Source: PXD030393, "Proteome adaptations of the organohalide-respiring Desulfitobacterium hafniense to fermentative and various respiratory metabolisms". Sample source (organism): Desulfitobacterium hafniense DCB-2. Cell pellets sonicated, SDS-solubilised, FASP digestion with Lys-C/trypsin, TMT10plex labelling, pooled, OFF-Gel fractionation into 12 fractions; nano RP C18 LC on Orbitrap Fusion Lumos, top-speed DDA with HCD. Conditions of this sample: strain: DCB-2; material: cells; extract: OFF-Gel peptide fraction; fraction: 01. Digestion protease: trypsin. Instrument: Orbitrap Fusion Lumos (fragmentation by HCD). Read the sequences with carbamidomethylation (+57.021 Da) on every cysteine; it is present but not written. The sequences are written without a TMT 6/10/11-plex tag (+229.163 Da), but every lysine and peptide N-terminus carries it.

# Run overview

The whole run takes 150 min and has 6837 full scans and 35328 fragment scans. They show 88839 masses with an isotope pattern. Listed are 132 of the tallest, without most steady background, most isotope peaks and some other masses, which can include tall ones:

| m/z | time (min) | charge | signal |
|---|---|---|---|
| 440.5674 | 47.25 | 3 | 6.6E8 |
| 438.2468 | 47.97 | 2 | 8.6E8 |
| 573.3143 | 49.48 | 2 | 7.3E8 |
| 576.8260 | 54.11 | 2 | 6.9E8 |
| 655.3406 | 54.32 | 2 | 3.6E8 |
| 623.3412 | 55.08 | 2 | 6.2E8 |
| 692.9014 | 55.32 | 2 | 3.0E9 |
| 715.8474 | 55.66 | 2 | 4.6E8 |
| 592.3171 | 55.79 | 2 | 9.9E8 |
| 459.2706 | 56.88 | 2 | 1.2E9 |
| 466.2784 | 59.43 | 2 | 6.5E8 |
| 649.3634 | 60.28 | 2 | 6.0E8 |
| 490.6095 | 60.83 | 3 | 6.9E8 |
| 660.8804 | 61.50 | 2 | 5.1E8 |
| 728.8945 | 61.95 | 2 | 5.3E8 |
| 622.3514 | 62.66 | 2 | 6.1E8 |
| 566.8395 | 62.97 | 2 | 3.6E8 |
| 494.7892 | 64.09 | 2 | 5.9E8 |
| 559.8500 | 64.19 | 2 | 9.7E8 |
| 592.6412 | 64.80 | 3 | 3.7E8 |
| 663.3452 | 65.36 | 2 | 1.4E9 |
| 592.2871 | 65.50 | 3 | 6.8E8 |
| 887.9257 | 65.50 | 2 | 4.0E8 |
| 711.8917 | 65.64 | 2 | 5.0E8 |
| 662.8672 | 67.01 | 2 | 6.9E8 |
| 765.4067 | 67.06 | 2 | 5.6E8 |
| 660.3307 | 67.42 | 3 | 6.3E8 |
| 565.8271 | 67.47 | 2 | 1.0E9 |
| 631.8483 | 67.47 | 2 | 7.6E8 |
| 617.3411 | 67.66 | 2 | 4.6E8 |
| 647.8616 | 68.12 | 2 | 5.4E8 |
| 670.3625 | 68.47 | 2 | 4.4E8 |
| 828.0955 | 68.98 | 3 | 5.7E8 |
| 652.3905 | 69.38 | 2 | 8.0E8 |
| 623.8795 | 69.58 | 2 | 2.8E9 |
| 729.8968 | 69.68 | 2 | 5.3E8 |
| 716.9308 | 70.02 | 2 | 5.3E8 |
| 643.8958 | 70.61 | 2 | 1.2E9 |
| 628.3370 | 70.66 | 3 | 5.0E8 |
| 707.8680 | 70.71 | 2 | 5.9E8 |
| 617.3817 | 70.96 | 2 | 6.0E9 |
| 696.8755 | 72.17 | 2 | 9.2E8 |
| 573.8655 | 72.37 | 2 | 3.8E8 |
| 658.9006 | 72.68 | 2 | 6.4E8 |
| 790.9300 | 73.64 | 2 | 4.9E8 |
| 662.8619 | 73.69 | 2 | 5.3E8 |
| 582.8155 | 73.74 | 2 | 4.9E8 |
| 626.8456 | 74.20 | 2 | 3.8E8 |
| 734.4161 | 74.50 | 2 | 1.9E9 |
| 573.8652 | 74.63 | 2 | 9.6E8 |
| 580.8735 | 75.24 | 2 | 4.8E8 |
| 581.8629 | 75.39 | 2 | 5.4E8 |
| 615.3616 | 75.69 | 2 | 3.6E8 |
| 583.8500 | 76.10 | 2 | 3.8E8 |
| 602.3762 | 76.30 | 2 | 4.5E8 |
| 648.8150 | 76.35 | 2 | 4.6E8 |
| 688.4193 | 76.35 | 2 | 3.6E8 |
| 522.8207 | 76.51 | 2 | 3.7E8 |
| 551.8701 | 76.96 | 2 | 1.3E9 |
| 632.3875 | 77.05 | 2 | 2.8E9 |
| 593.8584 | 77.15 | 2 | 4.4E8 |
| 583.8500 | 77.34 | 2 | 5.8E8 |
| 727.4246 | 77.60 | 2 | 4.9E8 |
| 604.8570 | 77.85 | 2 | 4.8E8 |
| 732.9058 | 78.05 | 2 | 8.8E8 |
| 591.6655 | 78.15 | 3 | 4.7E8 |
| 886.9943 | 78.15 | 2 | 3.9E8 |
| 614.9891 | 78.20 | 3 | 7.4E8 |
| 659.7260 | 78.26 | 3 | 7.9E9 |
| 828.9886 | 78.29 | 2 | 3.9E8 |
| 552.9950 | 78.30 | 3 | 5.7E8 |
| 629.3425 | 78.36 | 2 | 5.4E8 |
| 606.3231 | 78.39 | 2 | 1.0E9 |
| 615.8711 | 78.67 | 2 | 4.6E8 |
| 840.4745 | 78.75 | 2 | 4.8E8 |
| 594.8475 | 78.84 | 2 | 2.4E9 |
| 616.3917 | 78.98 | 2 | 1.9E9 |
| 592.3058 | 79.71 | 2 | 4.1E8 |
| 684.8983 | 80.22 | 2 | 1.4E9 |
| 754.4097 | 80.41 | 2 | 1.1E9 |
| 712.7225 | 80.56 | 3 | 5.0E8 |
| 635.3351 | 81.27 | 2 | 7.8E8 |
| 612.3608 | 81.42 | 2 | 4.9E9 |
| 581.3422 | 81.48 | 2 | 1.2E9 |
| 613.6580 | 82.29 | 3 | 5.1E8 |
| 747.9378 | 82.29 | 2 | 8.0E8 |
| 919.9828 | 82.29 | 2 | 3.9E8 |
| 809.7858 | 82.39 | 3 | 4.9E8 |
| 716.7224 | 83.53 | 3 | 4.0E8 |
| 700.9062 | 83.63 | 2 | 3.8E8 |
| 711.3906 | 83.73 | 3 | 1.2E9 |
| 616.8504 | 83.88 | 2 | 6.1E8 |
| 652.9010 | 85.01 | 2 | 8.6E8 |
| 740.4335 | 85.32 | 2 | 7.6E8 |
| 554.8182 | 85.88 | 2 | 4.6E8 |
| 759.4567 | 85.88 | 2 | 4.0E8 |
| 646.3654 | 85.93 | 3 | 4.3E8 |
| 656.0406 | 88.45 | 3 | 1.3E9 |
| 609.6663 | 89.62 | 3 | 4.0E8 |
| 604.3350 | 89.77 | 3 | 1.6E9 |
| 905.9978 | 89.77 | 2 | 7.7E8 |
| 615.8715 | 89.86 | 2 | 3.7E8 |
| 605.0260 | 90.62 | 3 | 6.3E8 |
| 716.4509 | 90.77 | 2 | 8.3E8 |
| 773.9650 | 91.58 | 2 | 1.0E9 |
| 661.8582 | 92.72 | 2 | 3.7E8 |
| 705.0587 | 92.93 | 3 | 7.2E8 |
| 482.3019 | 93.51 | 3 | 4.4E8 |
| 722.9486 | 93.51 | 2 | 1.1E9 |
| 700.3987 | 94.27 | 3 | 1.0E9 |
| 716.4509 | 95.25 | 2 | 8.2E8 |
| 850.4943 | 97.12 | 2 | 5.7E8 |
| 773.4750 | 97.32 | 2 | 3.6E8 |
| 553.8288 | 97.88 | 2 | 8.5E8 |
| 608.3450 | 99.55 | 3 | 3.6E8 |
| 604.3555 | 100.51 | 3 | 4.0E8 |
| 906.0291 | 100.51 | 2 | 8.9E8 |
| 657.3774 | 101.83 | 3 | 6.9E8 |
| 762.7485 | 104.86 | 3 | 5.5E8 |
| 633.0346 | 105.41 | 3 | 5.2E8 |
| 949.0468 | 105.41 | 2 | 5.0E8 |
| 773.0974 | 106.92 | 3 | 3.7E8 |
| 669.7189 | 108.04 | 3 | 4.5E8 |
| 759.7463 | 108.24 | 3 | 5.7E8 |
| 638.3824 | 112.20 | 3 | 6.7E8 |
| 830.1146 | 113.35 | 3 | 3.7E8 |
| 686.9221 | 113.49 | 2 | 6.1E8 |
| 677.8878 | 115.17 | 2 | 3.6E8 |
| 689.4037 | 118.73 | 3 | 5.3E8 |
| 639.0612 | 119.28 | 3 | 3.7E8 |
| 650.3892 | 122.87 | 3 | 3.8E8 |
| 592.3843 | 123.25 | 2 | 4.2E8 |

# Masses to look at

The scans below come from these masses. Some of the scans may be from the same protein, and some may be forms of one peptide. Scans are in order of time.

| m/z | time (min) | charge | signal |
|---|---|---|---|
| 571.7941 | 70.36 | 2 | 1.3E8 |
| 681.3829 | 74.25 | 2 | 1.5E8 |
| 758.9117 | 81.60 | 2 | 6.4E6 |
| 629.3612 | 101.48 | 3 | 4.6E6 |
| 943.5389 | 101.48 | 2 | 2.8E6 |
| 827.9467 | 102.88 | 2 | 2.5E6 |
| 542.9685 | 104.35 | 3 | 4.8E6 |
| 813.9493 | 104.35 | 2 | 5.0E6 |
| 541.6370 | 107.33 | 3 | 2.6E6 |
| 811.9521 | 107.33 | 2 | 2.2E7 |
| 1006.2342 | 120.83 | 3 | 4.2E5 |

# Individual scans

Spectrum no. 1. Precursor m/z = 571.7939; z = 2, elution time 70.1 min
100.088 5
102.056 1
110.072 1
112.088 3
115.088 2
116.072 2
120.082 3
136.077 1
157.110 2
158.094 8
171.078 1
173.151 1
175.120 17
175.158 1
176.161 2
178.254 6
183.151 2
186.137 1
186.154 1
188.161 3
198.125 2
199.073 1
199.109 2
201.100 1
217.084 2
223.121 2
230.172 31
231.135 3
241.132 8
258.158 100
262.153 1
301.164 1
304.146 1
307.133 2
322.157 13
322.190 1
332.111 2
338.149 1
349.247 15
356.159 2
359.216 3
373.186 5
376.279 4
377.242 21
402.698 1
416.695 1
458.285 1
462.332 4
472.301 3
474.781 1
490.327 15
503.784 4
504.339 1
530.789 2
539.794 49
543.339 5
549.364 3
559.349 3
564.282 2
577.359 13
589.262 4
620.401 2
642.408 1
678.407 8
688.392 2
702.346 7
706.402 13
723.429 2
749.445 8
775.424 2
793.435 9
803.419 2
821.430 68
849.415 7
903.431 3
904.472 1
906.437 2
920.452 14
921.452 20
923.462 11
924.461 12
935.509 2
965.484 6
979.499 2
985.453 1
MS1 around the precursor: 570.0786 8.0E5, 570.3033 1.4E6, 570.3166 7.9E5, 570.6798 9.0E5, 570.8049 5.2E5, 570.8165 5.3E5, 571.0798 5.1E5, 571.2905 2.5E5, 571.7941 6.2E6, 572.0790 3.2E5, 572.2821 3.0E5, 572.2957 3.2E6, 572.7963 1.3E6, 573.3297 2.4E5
Explained peaks:
175.12 → y1 +R
322.16 → y2 +M[Oxidation]
377.24 → b1 +F
490.33 → b2 +L
577.36 → b3 +S
706.40 → b4 +E
821.43 → b5 +D
157.11 → y1-H2O
158.09 → y1-NH3
258.16 → y2-CH4SO
304.15 → y2-H2O
373.19 → y3-CH4SO
589.26 → y5-CH4SO
702.35 → y6-CH4SO
559.35 → b3-H2O
688.39 → b4-H2O
803.42 → b5-H2O
904.47 → b6-CH4SO
349.25 → a1
462.33 → a2
549.36 → a3
678.41 → a4
793.44 → a5
539.79 → prec-CH4SO 2+
332.11 → int(SED)
102.06 → Imm-E
112.09 → Imm-R-NH3
120.08 → Imm-F
230.17 → whole tag
Peptide matches:
1) FLSEDM[Oxidation]R	85%

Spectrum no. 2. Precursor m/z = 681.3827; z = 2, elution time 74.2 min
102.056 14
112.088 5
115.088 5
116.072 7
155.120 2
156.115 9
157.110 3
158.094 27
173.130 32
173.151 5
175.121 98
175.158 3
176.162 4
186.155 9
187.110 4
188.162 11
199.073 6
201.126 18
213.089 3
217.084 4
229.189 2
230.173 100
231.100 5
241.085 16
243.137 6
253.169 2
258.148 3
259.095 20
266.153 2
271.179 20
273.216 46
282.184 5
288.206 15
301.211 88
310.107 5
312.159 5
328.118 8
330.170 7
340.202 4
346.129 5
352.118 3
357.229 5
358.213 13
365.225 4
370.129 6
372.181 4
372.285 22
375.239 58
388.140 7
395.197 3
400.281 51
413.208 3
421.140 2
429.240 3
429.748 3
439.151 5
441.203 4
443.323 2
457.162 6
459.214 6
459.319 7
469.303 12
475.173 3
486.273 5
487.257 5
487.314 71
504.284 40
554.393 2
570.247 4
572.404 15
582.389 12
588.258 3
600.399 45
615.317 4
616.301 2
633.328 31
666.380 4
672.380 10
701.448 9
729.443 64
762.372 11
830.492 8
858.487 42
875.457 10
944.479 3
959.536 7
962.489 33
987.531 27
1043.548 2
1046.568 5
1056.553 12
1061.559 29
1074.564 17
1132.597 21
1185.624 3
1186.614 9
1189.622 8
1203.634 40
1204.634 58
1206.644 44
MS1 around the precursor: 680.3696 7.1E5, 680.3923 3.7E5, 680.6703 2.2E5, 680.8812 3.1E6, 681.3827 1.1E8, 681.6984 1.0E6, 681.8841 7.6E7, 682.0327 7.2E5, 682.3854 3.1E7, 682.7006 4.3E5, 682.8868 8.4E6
Explained peaks:
175.12 → y1 +R
288.21 → y2 +L
375.24 → y3 +S
504.28 → y4 +E
633.33 → y5 +E
762.37 → y6 +E
875.46 → y7 +I
962.49 → y8 +S
1061.56 → y9 +V
301.21 → b1 +A
400.28 → b2 +V
487.31 → b3 +S
600.40 → b4 +I
729.44 → b5 +E
858.49 → b6 +E
987.53 → b7 +E
1074.56 → b8 +S
157.11 → y1-H2O
158.09 → y1-NH3
271.18 → y2-NH3
357.23 → y3-H2O
358.21 → y3-NH3
486.27 → y4-H2O
487.26 → y4-NH3
615.32 → y5-H2O
616.30 → y5-NH3
944.48 → y8-H2O
1043.55 → y9-H2O
469.30 → b3-H2O
582.39 → b4-H2O
1056.55 → b8-H2O
273.22 → a1
372.29 → a2
459.32 → a3
572.40 → a4
701.45 → a5
830.49 → a6
959.54 → a7
1046.57 → a8
672.38 → prec-H2O 2+
173.13 → int(SI-CO)
187.11 → int(VS)
199.07 → int(ES-H2O)
201.13 → int(SI)
217.08 → int(ES)
231.10 → int(EE-CO)
241.09 → int(EE-H2O)
243.14 → int(IE)
259.10 → int(EE)
312.16 → int(SIE-H2O)
328.12 → int(EES-H2O)
330.17 → int(SIE)
346.13 → int(EES)
370.13 → int(EEE-H2O)
372.18 → int(IEE)
388.14 → int(EEE)
429.24 → int(VSIE)
459.21 → int(SIEE)
475.17 → int(EEES)
102.06 → Imm-E
112.09 → Imm-R-NH3
230.17 → whole tag
Peptide matches:
1) AVSIEEESLR	99%

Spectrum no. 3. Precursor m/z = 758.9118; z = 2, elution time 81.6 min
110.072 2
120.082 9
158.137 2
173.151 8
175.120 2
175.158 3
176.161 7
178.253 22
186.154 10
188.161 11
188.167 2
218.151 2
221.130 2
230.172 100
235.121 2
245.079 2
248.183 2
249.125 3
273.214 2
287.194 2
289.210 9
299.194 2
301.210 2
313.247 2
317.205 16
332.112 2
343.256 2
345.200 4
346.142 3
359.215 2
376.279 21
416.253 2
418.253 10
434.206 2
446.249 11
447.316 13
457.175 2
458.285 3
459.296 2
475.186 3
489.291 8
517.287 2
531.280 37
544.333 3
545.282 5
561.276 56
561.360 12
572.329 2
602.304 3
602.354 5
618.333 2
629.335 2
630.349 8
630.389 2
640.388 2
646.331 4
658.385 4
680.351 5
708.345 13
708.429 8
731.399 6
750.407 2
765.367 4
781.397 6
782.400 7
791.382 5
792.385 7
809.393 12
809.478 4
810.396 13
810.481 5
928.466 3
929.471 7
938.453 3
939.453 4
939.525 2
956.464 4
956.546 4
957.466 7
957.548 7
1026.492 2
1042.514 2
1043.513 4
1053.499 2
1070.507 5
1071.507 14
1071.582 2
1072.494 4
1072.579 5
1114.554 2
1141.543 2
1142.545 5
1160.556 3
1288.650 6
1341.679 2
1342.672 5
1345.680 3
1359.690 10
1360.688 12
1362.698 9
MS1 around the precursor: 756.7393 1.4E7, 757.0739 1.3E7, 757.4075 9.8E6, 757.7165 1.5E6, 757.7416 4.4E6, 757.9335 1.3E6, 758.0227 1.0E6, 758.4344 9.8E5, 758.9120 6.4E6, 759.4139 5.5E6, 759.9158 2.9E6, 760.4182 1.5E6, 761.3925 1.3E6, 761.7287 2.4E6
Explained peaks:
376.28 → y1 +K
447.32 → y2 +A
561.36 → y3 +N
708.43 → y4 +F
809.48 → y5 +T
956.55 → y6 +F
1071.58 → y7 +D
317.21 → b1 +S
446.25 → b2 +E
561.28 → b3 +D
708.35 → b4 +F
809.39 → b5 +T
956.46 → b6 +F
1070.51 → b7 +N
1141.54 → b8 +A
544.33 → y3-NH3
939.53 → y6-NH3
791.38 → b5-H2O
938.45 → b6-H2O
289.21 → a1
418.25 → a2
680.35 → a4
781.40 → a5
928.47 → a6
1042.51 → a7
434.21 → int(TFNA)
120.08 → Imm-F
230.17 → whole tag
810.40 → b5 iso1
939.45 → b6-H2O iso1
Peptide matches:
1) SEDFTFNAK	99%

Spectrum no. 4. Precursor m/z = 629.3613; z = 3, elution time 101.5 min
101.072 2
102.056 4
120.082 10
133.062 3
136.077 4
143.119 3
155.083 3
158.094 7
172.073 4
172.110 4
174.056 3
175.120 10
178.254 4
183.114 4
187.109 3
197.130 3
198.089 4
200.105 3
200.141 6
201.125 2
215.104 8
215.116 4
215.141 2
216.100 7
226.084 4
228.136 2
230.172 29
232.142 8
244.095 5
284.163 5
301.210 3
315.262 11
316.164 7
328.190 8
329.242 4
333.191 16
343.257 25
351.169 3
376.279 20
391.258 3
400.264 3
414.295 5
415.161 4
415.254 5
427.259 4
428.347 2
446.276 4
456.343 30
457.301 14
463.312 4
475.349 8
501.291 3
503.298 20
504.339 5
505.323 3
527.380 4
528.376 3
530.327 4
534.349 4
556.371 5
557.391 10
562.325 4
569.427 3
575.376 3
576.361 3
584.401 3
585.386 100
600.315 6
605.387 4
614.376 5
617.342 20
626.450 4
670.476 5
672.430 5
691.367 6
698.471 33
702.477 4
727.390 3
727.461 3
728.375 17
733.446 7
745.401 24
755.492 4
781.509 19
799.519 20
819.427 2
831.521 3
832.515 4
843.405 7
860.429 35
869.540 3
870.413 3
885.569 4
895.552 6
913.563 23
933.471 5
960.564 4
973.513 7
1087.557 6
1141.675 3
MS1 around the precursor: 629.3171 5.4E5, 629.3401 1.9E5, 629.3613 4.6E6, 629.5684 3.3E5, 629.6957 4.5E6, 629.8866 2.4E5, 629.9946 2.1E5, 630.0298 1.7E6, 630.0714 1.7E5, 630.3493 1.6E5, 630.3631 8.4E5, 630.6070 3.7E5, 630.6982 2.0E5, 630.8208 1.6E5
Explained peaks:
175.12 → y1 +R
232.14 → y2 +G
333.19 → y3 +T
446.28 → y4 +I
503.30 → y5 +G
617.34 → y6 +N
745.40 → y7 +Q
860.43 → y8 +D
973.51 → y9 +I
1087.56 → y10 +N
343.26 → b1 +I
456.34 → b2 +L
585.39 → b3 +E
698.47 → b4 +I
799.52 → b5 +T
913.56 → b6 +N
1141.68 → b8 +ID
158.09 → y1-NH3
215.12 → y2-NH3
316.16 → y3-NH3
600.32 → y6-NH3
727.39 → y7-H2O
728.38 → y7-NH3
843.41 → y8-NH3
781.51 → b5-H2O
895.55 → b6-H2O
315.26 → a1
428.35 → a2
557.39 → a3
670.48 → a4
885.57 → a6
172.07 → int(NG)
197.13 → int(IT-H2O)
198.09 → int(TN-H2O)
200.14 → int(NI-CO)
215.14 → int(IT)
216.10 → int(TN)
228.14 → int(NI)
244.10 → int(DQ)
415.16 → int(DQNG)
101.07 → Imm-Q
102.06 → Imm-E
230.17 → whole tag
Peptide matches:
1) ILEITNIDQNGITGR	99%

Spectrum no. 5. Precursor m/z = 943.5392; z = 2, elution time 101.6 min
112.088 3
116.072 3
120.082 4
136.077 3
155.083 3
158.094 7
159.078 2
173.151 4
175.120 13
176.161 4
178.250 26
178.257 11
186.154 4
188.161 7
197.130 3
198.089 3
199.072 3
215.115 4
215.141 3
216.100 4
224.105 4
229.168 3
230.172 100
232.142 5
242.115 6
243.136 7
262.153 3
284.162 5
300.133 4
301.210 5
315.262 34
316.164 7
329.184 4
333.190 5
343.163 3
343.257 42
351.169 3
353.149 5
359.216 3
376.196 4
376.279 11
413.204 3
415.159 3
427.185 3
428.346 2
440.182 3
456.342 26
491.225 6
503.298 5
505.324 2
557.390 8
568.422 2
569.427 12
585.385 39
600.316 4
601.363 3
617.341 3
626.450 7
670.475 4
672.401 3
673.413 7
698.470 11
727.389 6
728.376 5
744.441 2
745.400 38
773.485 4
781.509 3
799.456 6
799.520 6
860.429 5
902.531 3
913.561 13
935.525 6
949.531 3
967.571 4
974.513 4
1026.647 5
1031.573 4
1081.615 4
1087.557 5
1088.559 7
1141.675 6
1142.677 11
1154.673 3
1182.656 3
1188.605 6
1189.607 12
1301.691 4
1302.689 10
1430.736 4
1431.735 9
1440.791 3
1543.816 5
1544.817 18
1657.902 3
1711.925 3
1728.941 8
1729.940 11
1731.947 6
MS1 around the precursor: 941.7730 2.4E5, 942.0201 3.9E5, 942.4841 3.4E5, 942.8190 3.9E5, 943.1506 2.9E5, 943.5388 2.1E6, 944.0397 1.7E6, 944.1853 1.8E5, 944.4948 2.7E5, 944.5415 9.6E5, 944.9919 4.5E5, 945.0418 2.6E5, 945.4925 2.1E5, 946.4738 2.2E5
Same neutral mass as scan 4, at another charge and at about the same time. Recurring here: that scan's y1, y2, y3, y5, y6, y7, y8 and y10.
Explained peaks:
175.12 → y1 +R
232.14 → y2 +G
333.19 → y3 +T
503.30 → y5 +GI
617.34 → y6 +N
745.40 → y7 +Q
860.43 → y8 +D
1087.56 → y10 +NI
1188.61 → y11 +T
1301.69 → y12 +I
1430.74 → y13 +E
1543.82 → y14 +L
343.26 → b1 +I
456.34 → b2 +L
585.39 → b3 +E
698.47 → b4 +I
799.52 → b5 +T
913.56 → b6 +N
1026.65 → b7 +I
1141.68 → b8 +D
1440.79 → b11 +QNG
158.09 → y1-NH3
215.12 → y2-NH3
316.16 → y3-NH3
600.32 → y6-NH3
727.39 → y7-H2O
728.38 → y7-NH3
781.51 → b5-H2O
315.26 → a1
428.35 → a2
557.39 → a3
670.48 → a4
159.08 → int(TG)
197.13 → int(IT-H2O)
198.09 → int(TN-H2O)
215.14 → int(IT)
216.10 → int(TN)
243.14 → int(LE)
300.13 → int(QNG)
329.18 → int(ITN)
343.16 → int(NID)
415.16 → int(DQNG)
112.09 → Imm-R-NH3
230.17 → whole tag
1088.56 → y10 iso1
Peptide matches:
1) ILEITNIDQNGITGR	99%

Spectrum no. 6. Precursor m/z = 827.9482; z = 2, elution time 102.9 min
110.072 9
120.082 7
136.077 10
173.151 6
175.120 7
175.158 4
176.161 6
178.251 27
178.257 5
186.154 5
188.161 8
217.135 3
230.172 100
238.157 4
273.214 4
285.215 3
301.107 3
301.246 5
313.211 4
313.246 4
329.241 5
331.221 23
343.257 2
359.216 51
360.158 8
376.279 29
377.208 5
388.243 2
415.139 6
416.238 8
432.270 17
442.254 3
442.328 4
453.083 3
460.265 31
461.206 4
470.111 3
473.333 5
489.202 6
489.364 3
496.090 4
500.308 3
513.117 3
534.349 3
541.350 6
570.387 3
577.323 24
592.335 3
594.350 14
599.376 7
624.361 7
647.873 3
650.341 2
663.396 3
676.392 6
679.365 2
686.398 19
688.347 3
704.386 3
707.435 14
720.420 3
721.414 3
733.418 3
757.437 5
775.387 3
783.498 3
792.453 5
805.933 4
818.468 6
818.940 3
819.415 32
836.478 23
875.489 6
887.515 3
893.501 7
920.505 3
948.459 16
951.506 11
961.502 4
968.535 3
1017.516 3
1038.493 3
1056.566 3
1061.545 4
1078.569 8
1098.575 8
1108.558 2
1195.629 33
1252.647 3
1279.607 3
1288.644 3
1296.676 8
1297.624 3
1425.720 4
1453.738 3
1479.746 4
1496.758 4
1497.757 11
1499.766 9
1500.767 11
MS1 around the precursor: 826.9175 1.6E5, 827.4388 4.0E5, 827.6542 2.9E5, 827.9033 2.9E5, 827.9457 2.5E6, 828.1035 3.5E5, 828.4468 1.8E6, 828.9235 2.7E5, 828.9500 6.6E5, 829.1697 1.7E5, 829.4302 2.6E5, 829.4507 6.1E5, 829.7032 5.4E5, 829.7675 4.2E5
Explained peaks:
376.28 → y1 +K
594.35 → y2 +W[Dioxidation]
707.44 → y3 +L
836.48 → y4 +E
951.51 → y5 +D
1098.58 → y6 +F
1195.63 → y7 +P
1296.68 → y8 +T
359.22 → b1 +E
460.27 → b2 +T
704.39 → b4 +PF
819.42 → b5 +D
948.46 → b6 +E
1061.55 → b7 +L
1279.61 → b8 +W[Dioxidation]
577.32 → y2-NH3
818.47 → y4-H2O
442.25 → b2-H2O
331.22 → a1
432.27 → a2
676.39 → a4
818.94 → prec-H2O 2+
360.16 → int(PFD)
461.21 → int(ELW[Dioxidation])
489.20 → int(PFDE)
120.08 → Imm-F
230.17 → whole tag
Peptide matches:
1) ETPFDELW[Dioxidation]K	90%

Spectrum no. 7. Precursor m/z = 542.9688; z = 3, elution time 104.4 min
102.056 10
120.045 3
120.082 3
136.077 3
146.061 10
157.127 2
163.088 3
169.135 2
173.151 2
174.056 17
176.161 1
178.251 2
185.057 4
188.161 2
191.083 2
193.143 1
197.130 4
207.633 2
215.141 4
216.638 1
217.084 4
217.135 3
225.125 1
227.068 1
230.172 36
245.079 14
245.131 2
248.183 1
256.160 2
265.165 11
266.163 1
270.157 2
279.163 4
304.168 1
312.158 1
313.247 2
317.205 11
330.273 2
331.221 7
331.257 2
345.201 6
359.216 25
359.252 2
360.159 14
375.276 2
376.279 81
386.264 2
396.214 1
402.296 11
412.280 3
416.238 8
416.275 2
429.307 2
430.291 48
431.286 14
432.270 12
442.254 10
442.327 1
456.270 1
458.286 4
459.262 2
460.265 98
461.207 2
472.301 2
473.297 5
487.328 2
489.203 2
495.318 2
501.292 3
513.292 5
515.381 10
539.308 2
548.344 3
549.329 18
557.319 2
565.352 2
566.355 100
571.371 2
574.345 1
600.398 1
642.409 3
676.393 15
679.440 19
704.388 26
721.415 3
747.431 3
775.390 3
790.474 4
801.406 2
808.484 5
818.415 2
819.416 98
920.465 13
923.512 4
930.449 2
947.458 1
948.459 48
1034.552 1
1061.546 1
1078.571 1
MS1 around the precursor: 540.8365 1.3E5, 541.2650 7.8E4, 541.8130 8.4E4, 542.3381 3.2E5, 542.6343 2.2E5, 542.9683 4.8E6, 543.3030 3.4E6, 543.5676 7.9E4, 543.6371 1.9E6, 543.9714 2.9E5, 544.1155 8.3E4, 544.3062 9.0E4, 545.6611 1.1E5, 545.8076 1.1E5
Compared with scan 6, the neutral mass is about 28.00 Da lighter. Recurring here: that scan's b1, b2, b4, b5, b6, b7 and y1. Shifted by that mass: scan 6's y2 to 566.36, y3 to 679.44, y4 to 808.48, y5 to 923.51.
Explained peaks:
376.28 → y1 +K
566.36 → y2 +W[Trp->Kynurenin]
679.44 → y3 +L
808.48 → y4 +E
923.51 → y5 +D
359.22 → b1 +E
460.27 → b2 +T
557.32 → b3 +P
704.39 → b4 +F
819.42 → b5 +D
948.46 → b6 +E
1061.55 → b7 +L
359.25 → y1-NH3
548.34 → y2-H2O
549.33 → y2-NH3
790.47 → y4-H2O
442.25 → b2-H2O
539.31 → b3-H2O
801.41 → b5-H2O
930.45 → b6-H2O
331.22 → a1
432.27 → a2
676.39 → a4
920.47 → a6
217.08 → int(DE-CO)
217.14 → int(PF-CO)
227.07 → int(DE-H2O)
245.08 → int(DE)
245.13 → int(PF)
304.17 → int(LW[Trp->Kynurenin])
360.16 → int(PFD)
461.21 → int(TPFD)
489.20 → int(PFDE)
102.06 → Imm-E
120.08 → Imm-F
230.17 → whole tag
Peptide matches:
1) ETPFDELW[Trp->Kynurenin]K	90%

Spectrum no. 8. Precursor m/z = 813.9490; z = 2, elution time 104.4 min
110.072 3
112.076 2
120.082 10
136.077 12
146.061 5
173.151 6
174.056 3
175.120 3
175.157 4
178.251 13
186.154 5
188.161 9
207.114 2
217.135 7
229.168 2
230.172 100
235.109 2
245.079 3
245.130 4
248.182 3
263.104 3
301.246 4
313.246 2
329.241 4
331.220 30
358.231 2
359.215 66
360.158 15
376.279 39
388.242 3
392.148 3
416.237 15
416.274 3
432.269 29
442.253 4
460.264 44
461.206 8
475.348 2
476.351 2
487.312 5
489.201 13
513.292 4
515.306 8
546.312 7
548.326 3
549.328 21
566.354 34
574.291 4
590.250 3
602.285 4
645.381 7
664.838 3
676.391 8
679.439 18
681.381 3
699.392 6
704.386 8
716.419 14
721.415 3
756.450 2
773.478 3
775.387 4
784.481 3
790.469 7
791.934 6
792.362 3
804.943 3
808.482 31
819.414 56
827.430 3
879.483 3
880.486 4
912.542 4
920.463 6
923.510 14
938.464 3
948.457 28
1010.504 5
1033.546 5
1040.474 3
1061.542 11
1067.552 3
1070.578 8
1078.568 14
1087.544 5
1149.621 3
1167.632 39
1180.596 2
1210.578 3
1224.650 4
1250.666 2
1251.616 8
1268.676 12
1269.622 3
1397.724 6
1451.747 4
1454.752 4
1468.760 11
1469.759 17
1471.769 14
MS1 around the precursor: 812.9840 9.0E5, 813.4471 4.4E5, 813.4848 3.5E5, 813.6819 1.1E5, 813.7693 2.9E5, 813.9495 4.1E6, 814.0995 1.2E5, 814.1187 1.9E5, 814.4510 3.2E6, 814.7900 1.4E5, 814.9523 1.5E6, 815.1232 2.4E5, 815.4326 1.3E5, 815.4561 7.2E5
Same neutral mass as scan 7, in a different charge state and at about the same time. The peaks in common include scan 7's b5, b6, b7, y1, y2, y3, y4 and y5.
Explained peaks:
376.28 → y1 +K
566.35 → y2 +W[Trp->Kynurenin]
679.44 → y3 +L
808.48 → y4 +E
923.51 → y5 +D
1070.58 → y6 +F
1167.63 → y7 +P
1268.68 → y8 +T
359.22 → b1 +E
460.26 → b2 +T
704.39 → b4 +PF
819.41 → b5 +D
948.46 → b6 +E
1061.54 → b7 +L
1251.62 → b8 +W[Trp->Kynurenin]
549.33 → y2-NH3
790.47 → y4-H2O
1149.62 → y7-H2O
1250.67 → y8-H2O
442.25 → b2-H2O
331.22 → a1
432.27 → a2
676.39 → a4
920.46 → a6
1033.55 → a7
804.94 → prec-H2O 2+
217.14 → int(PF-CO)
235.11 → int(FD-CO)
245.08 → int(DE)
245.13 → int(PF)
263.10 → int(FD)
360.16 → int(PFD)
392.15 → int(FDE)
461.21 → int(TPFD)
489.20 → int(PFDE)
602.29 → int(PFDEL)
792.36 → int(PFDELW[Trp->Kynurenin])
120.08 → Imm-F
230.17 → whole tag
Peptide matches:
1) ETPFDELW[Trp->Kynurenin]K	90%

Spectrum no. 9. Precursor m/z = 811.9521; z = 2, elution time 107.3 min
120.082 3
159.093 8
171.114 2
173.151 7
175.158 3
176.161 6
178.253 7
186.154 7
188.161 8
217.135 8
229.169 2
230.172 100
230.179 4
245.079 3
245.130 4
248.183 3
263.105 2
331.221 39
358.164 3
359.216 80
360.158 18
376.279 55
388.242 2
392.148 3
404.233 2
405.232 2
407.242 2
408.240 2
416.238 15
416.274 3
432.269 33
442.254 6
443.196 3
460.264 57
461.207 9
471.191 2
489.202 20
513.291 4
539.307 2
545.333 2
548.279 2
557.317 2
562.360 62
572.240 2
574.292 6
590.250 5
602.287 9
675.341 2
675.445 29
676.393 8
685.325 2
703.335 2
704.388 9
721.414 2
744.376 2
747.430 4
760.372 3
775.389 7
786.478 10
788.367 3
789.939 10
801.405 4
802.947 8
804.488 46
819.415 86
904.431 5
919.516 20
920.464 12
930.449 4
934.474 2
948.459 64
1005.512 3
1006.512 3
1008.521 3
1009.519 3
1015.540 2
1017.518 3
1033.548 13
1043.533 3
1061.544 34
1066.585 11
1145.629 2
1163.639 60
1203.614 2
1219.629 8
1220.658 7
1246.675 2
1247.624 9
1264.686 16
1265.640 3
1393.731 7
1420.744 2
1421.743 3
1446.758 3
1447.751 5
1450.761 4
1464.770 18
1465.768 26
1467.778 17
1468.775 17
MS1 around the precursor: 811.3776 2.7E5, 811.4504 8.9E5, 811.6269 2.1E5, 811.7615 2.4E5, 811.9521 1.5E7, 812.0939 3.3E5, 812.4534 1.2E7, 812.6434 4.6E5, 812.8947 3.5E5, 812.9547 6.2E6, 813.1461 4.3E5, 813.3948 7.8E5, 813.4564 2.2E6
Compared with scan 8, this peptide measures about 3.99 Da lighter. The peaks in common include that scan's b1, b2, b4, b5, b6, b7 and y1. Moved by the same mass: scan 8's b8 to 1247.62, y2 to 562.36, y3 to 675.45, y4 to 804.49, y5 to 919.52.
Explained peaks:
376.28 → y1 +K
562.36 → y2 +W
675.45 → y3 +L
804.49 → y4 +E
919.52 → y5 +D
1066.59 → y6 +F
1163.64 → y7 +P
1264.69 → y8 +T
359.22 → b1 +E
460.26 → b2 +T
557.32 → b3 +P
704.39 → b4 +F
819.42 → b5 +D
948.46 → b6 +E
1061.54 → b7 +L
1247.62 → b8 +W
545.33 → y2-NH3
786.48 → y4-H2O
1145.63 → y7-H2O
1246.68 → y8-H2O
442.25 → b2-H2O
539.31 → b3-H2O
801.41 → b5-H2O
930.45 → b6-H2O
1043.53 → b7-H2O
331.22 → a1
432.27 → a2
676.39 → a4
920.46 → a6
1033.55 → a7
1219.63 → a8
802.95 → prec-H2O 2+
217.14 → int(PF-CO)
245.08 → int(DE)
245.13 → int(PF)
263.11 → int(FD)
358.16 → int(DEL)
360.16 → int(PFD)
392.15 → int(FDE)
461.21 → int(TPFD)
489.20 → int(PFDE)
602.29 → int(PFDEL)
788.37 → int(PFDELW)
120.08 → Imm-F
159.09 → Imm-W
230.17 → whole tag
Peptide matches:
1) ETPFDELWK	99%

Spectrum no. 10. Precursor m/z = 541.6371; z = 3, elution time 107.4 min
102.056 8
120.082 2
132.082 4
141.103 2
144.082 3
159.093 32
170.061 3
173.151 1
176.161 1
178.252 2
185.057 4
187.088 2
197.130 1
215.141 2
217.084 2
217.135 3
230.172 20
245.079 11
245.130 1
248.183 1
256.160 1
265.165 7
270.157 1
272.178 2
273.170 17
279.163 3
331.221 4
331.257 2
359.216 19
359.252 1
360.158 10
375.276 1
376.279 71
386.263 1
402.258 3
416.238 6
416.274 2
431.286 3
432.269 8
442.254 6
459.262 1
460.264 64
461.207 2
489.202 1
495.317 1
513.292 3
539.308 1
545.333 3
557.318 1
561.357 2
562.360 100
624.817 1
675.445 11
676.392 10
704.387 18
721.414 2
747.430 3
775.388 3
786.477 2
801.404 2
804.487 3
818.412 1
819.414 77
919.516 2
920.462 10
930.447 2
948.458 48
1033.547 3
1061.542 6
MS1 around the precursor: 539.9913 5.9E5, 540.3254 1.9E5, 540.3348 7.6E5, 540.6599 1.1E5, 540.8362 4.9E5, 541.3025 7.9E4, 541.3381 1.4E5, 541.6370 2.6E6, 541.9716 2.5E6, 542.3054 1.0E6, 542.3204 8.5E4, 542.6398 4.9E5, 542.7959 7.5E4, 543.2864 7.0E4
Same neutral mass as scan 9, in a different charge state and at about the same time. The peaks in common include scan 9's b5, b6, b7, y1, y2, y3, y4 and y5.
Explained peaks:
376.28 → y1 +K
562.36 → y2 +W
675.45 → y3 +L
804.49 → y4 +E
919.52 → y5 +D
359.22 → b1 +E
460.26 → b2 +T
557.32 → b3 +P
704.39 → b4 +F
819.41 → b5 +D
948.46 → b6 +E
1061.54 → b7 +L
359.25 → y1-NH3
545.33 → y2-NH3
273.17 → y2-NH3 2+
786.48 → y4-H2O
442.25 → b2-H2O
539.31 → b3-H2O
801.40 → b5-H2O
930.45 → b6-H2O
331.22 → a1
432.27 → a2
676.39 → a4
920.46 → a6
1033.55 → a7
217.08 → int(DE-CO)
217.14 → int(PF-CO)
245.08 → int(DE)
245.13 → int(PF)
360.16 → int(PFD)
461.21 → int(TPFD)
489.20 → int(PFDE)
102.06 → Imm-E
120.08 → Imm-F
159.09 → Imm-W
230.17 → whole tag
Peptide matches:
1) ETPFDELWK	99%

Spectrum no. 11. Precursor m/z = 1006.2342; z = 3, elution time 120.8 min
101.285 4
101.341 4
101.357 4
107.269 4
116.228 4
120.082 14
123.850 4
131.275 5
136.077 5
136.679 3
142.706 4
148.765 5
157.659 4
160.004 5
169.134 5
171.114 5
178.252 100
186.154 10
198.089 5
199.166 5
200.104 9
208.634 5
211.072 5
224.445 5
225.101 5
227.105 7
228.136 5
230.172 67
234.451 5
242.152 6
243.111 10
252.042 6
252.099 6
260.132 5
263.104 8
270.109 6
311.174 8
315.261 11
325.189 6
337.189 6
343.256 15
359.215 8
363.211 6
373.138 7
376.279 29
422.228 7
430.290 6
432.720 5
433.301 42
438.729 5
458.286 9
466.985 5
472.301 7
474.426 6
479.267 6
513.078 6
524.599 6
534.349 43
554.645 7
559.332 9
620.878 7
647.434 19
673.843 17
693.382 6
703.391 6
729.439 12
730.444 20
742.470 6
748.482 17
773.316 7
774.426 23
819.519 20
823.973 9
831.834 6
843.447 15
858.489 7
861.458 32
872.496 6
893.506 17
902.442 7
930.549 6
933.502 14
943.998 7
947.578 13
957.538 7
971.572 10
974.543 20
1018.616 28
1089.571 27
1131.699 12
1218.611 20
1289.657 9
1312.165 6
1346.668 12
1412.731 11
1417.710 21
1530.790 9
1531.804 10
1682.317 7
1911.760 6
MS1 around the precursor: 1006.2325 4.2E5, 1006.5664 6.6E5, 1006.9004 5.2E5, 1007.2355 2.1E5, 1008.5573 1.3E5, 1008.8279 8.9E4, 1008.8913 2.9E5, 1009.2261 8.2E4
Explained peaks:
376.28 → y1 +K
433.30 → y2 +G
534.35 → y3 +T
647.43 → y4 +I
748.48 → y5 +T
819.52 → y6 +A
947.58 → y7 +Q
1018.62 → y8 +A
1131.70 → y9 +L
359.22 → b1 +E
458.29 → b2 +V
559.33 → b3 +T
703.39 → b5 +GS
774.43 → b6 +A
861.46 → b7 +S
974.54 → b8 +I
1089.57 → b9 +D
1218.61 → b10 +E
1289.66 → b11 +A
1346.67 → b12 +G
1417.71 → b13 +A
1530.79 → b14 +L
930.55 → y7-NH3
843.45 → b7-H2O
430.29 → a2
200.10 → int(AGA)
242.15 → int(GAL)
373.14 → int(DEAG)
230.17 → whole tag
1531.80 → b14 iso1
Peptide matches:
1) EVTGSASIDEAGALQNLLAQATITGK	99%

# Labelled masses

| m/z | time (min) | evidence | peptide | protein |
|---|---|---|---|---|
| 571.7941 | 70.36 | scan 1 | FLSEDM[Oxidation]R | Uncharacterized protein (B8FYM3) |
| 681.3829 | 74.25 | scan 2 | AVSIEEESLR | Radical SAM domain protein (B8G2L8) |
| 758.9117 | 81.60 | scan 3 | SEDFTFNAK | Uncharacterized protein (B8FYM3) |
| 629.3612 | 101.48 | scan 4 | ILEITNIDQNGITGR | Uncharacterized protein (B8FYM3) |
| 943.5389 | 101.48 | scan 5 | ILEITNIDQNGITGR | Uncharacterized protein (B8FYM3) |
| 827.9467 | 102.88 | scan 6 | ETPFDELW[Dioxidation]K | Radical SAM domain protein (B8G2L8) |
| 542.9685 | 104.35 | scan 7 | ETPFDELW[Trp->Kynurenin]K | Radical SAM domain protein (B8G2L8) |
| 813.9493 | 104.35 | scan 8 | ETPFDELW[Trp->Kynurenin]K | Radical SAM domain protein (B8G2L8) |
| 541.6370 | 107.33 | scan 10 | ETPFDELWK | Radical SAM domain protein (B8G2L8) |
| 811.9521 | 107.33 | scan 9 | ETPFDELWK | Radical SAM domain protein (B8G2L8) |
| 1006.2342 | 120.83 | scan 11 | EVTGSASIDEAGALQNLLAQATITGK | Uncharacterized protein (B8FYM3) |

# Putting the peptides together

- Scans 1, 3, 4, 5 and 11: 4 peptides of Uncharacterized protein (Dhaf_2923, B8FYM3). These scans cover residues 219-244, 319-333 and 349-364 of its 415 residues.
- Scans 2, 6, 7, 8, 9 and 10: 2 peptides of Radical SAM domain protein (Dhaf_3350, B8G2L8). These scans cover residues 181-190 and 267-275 of its 332 residues.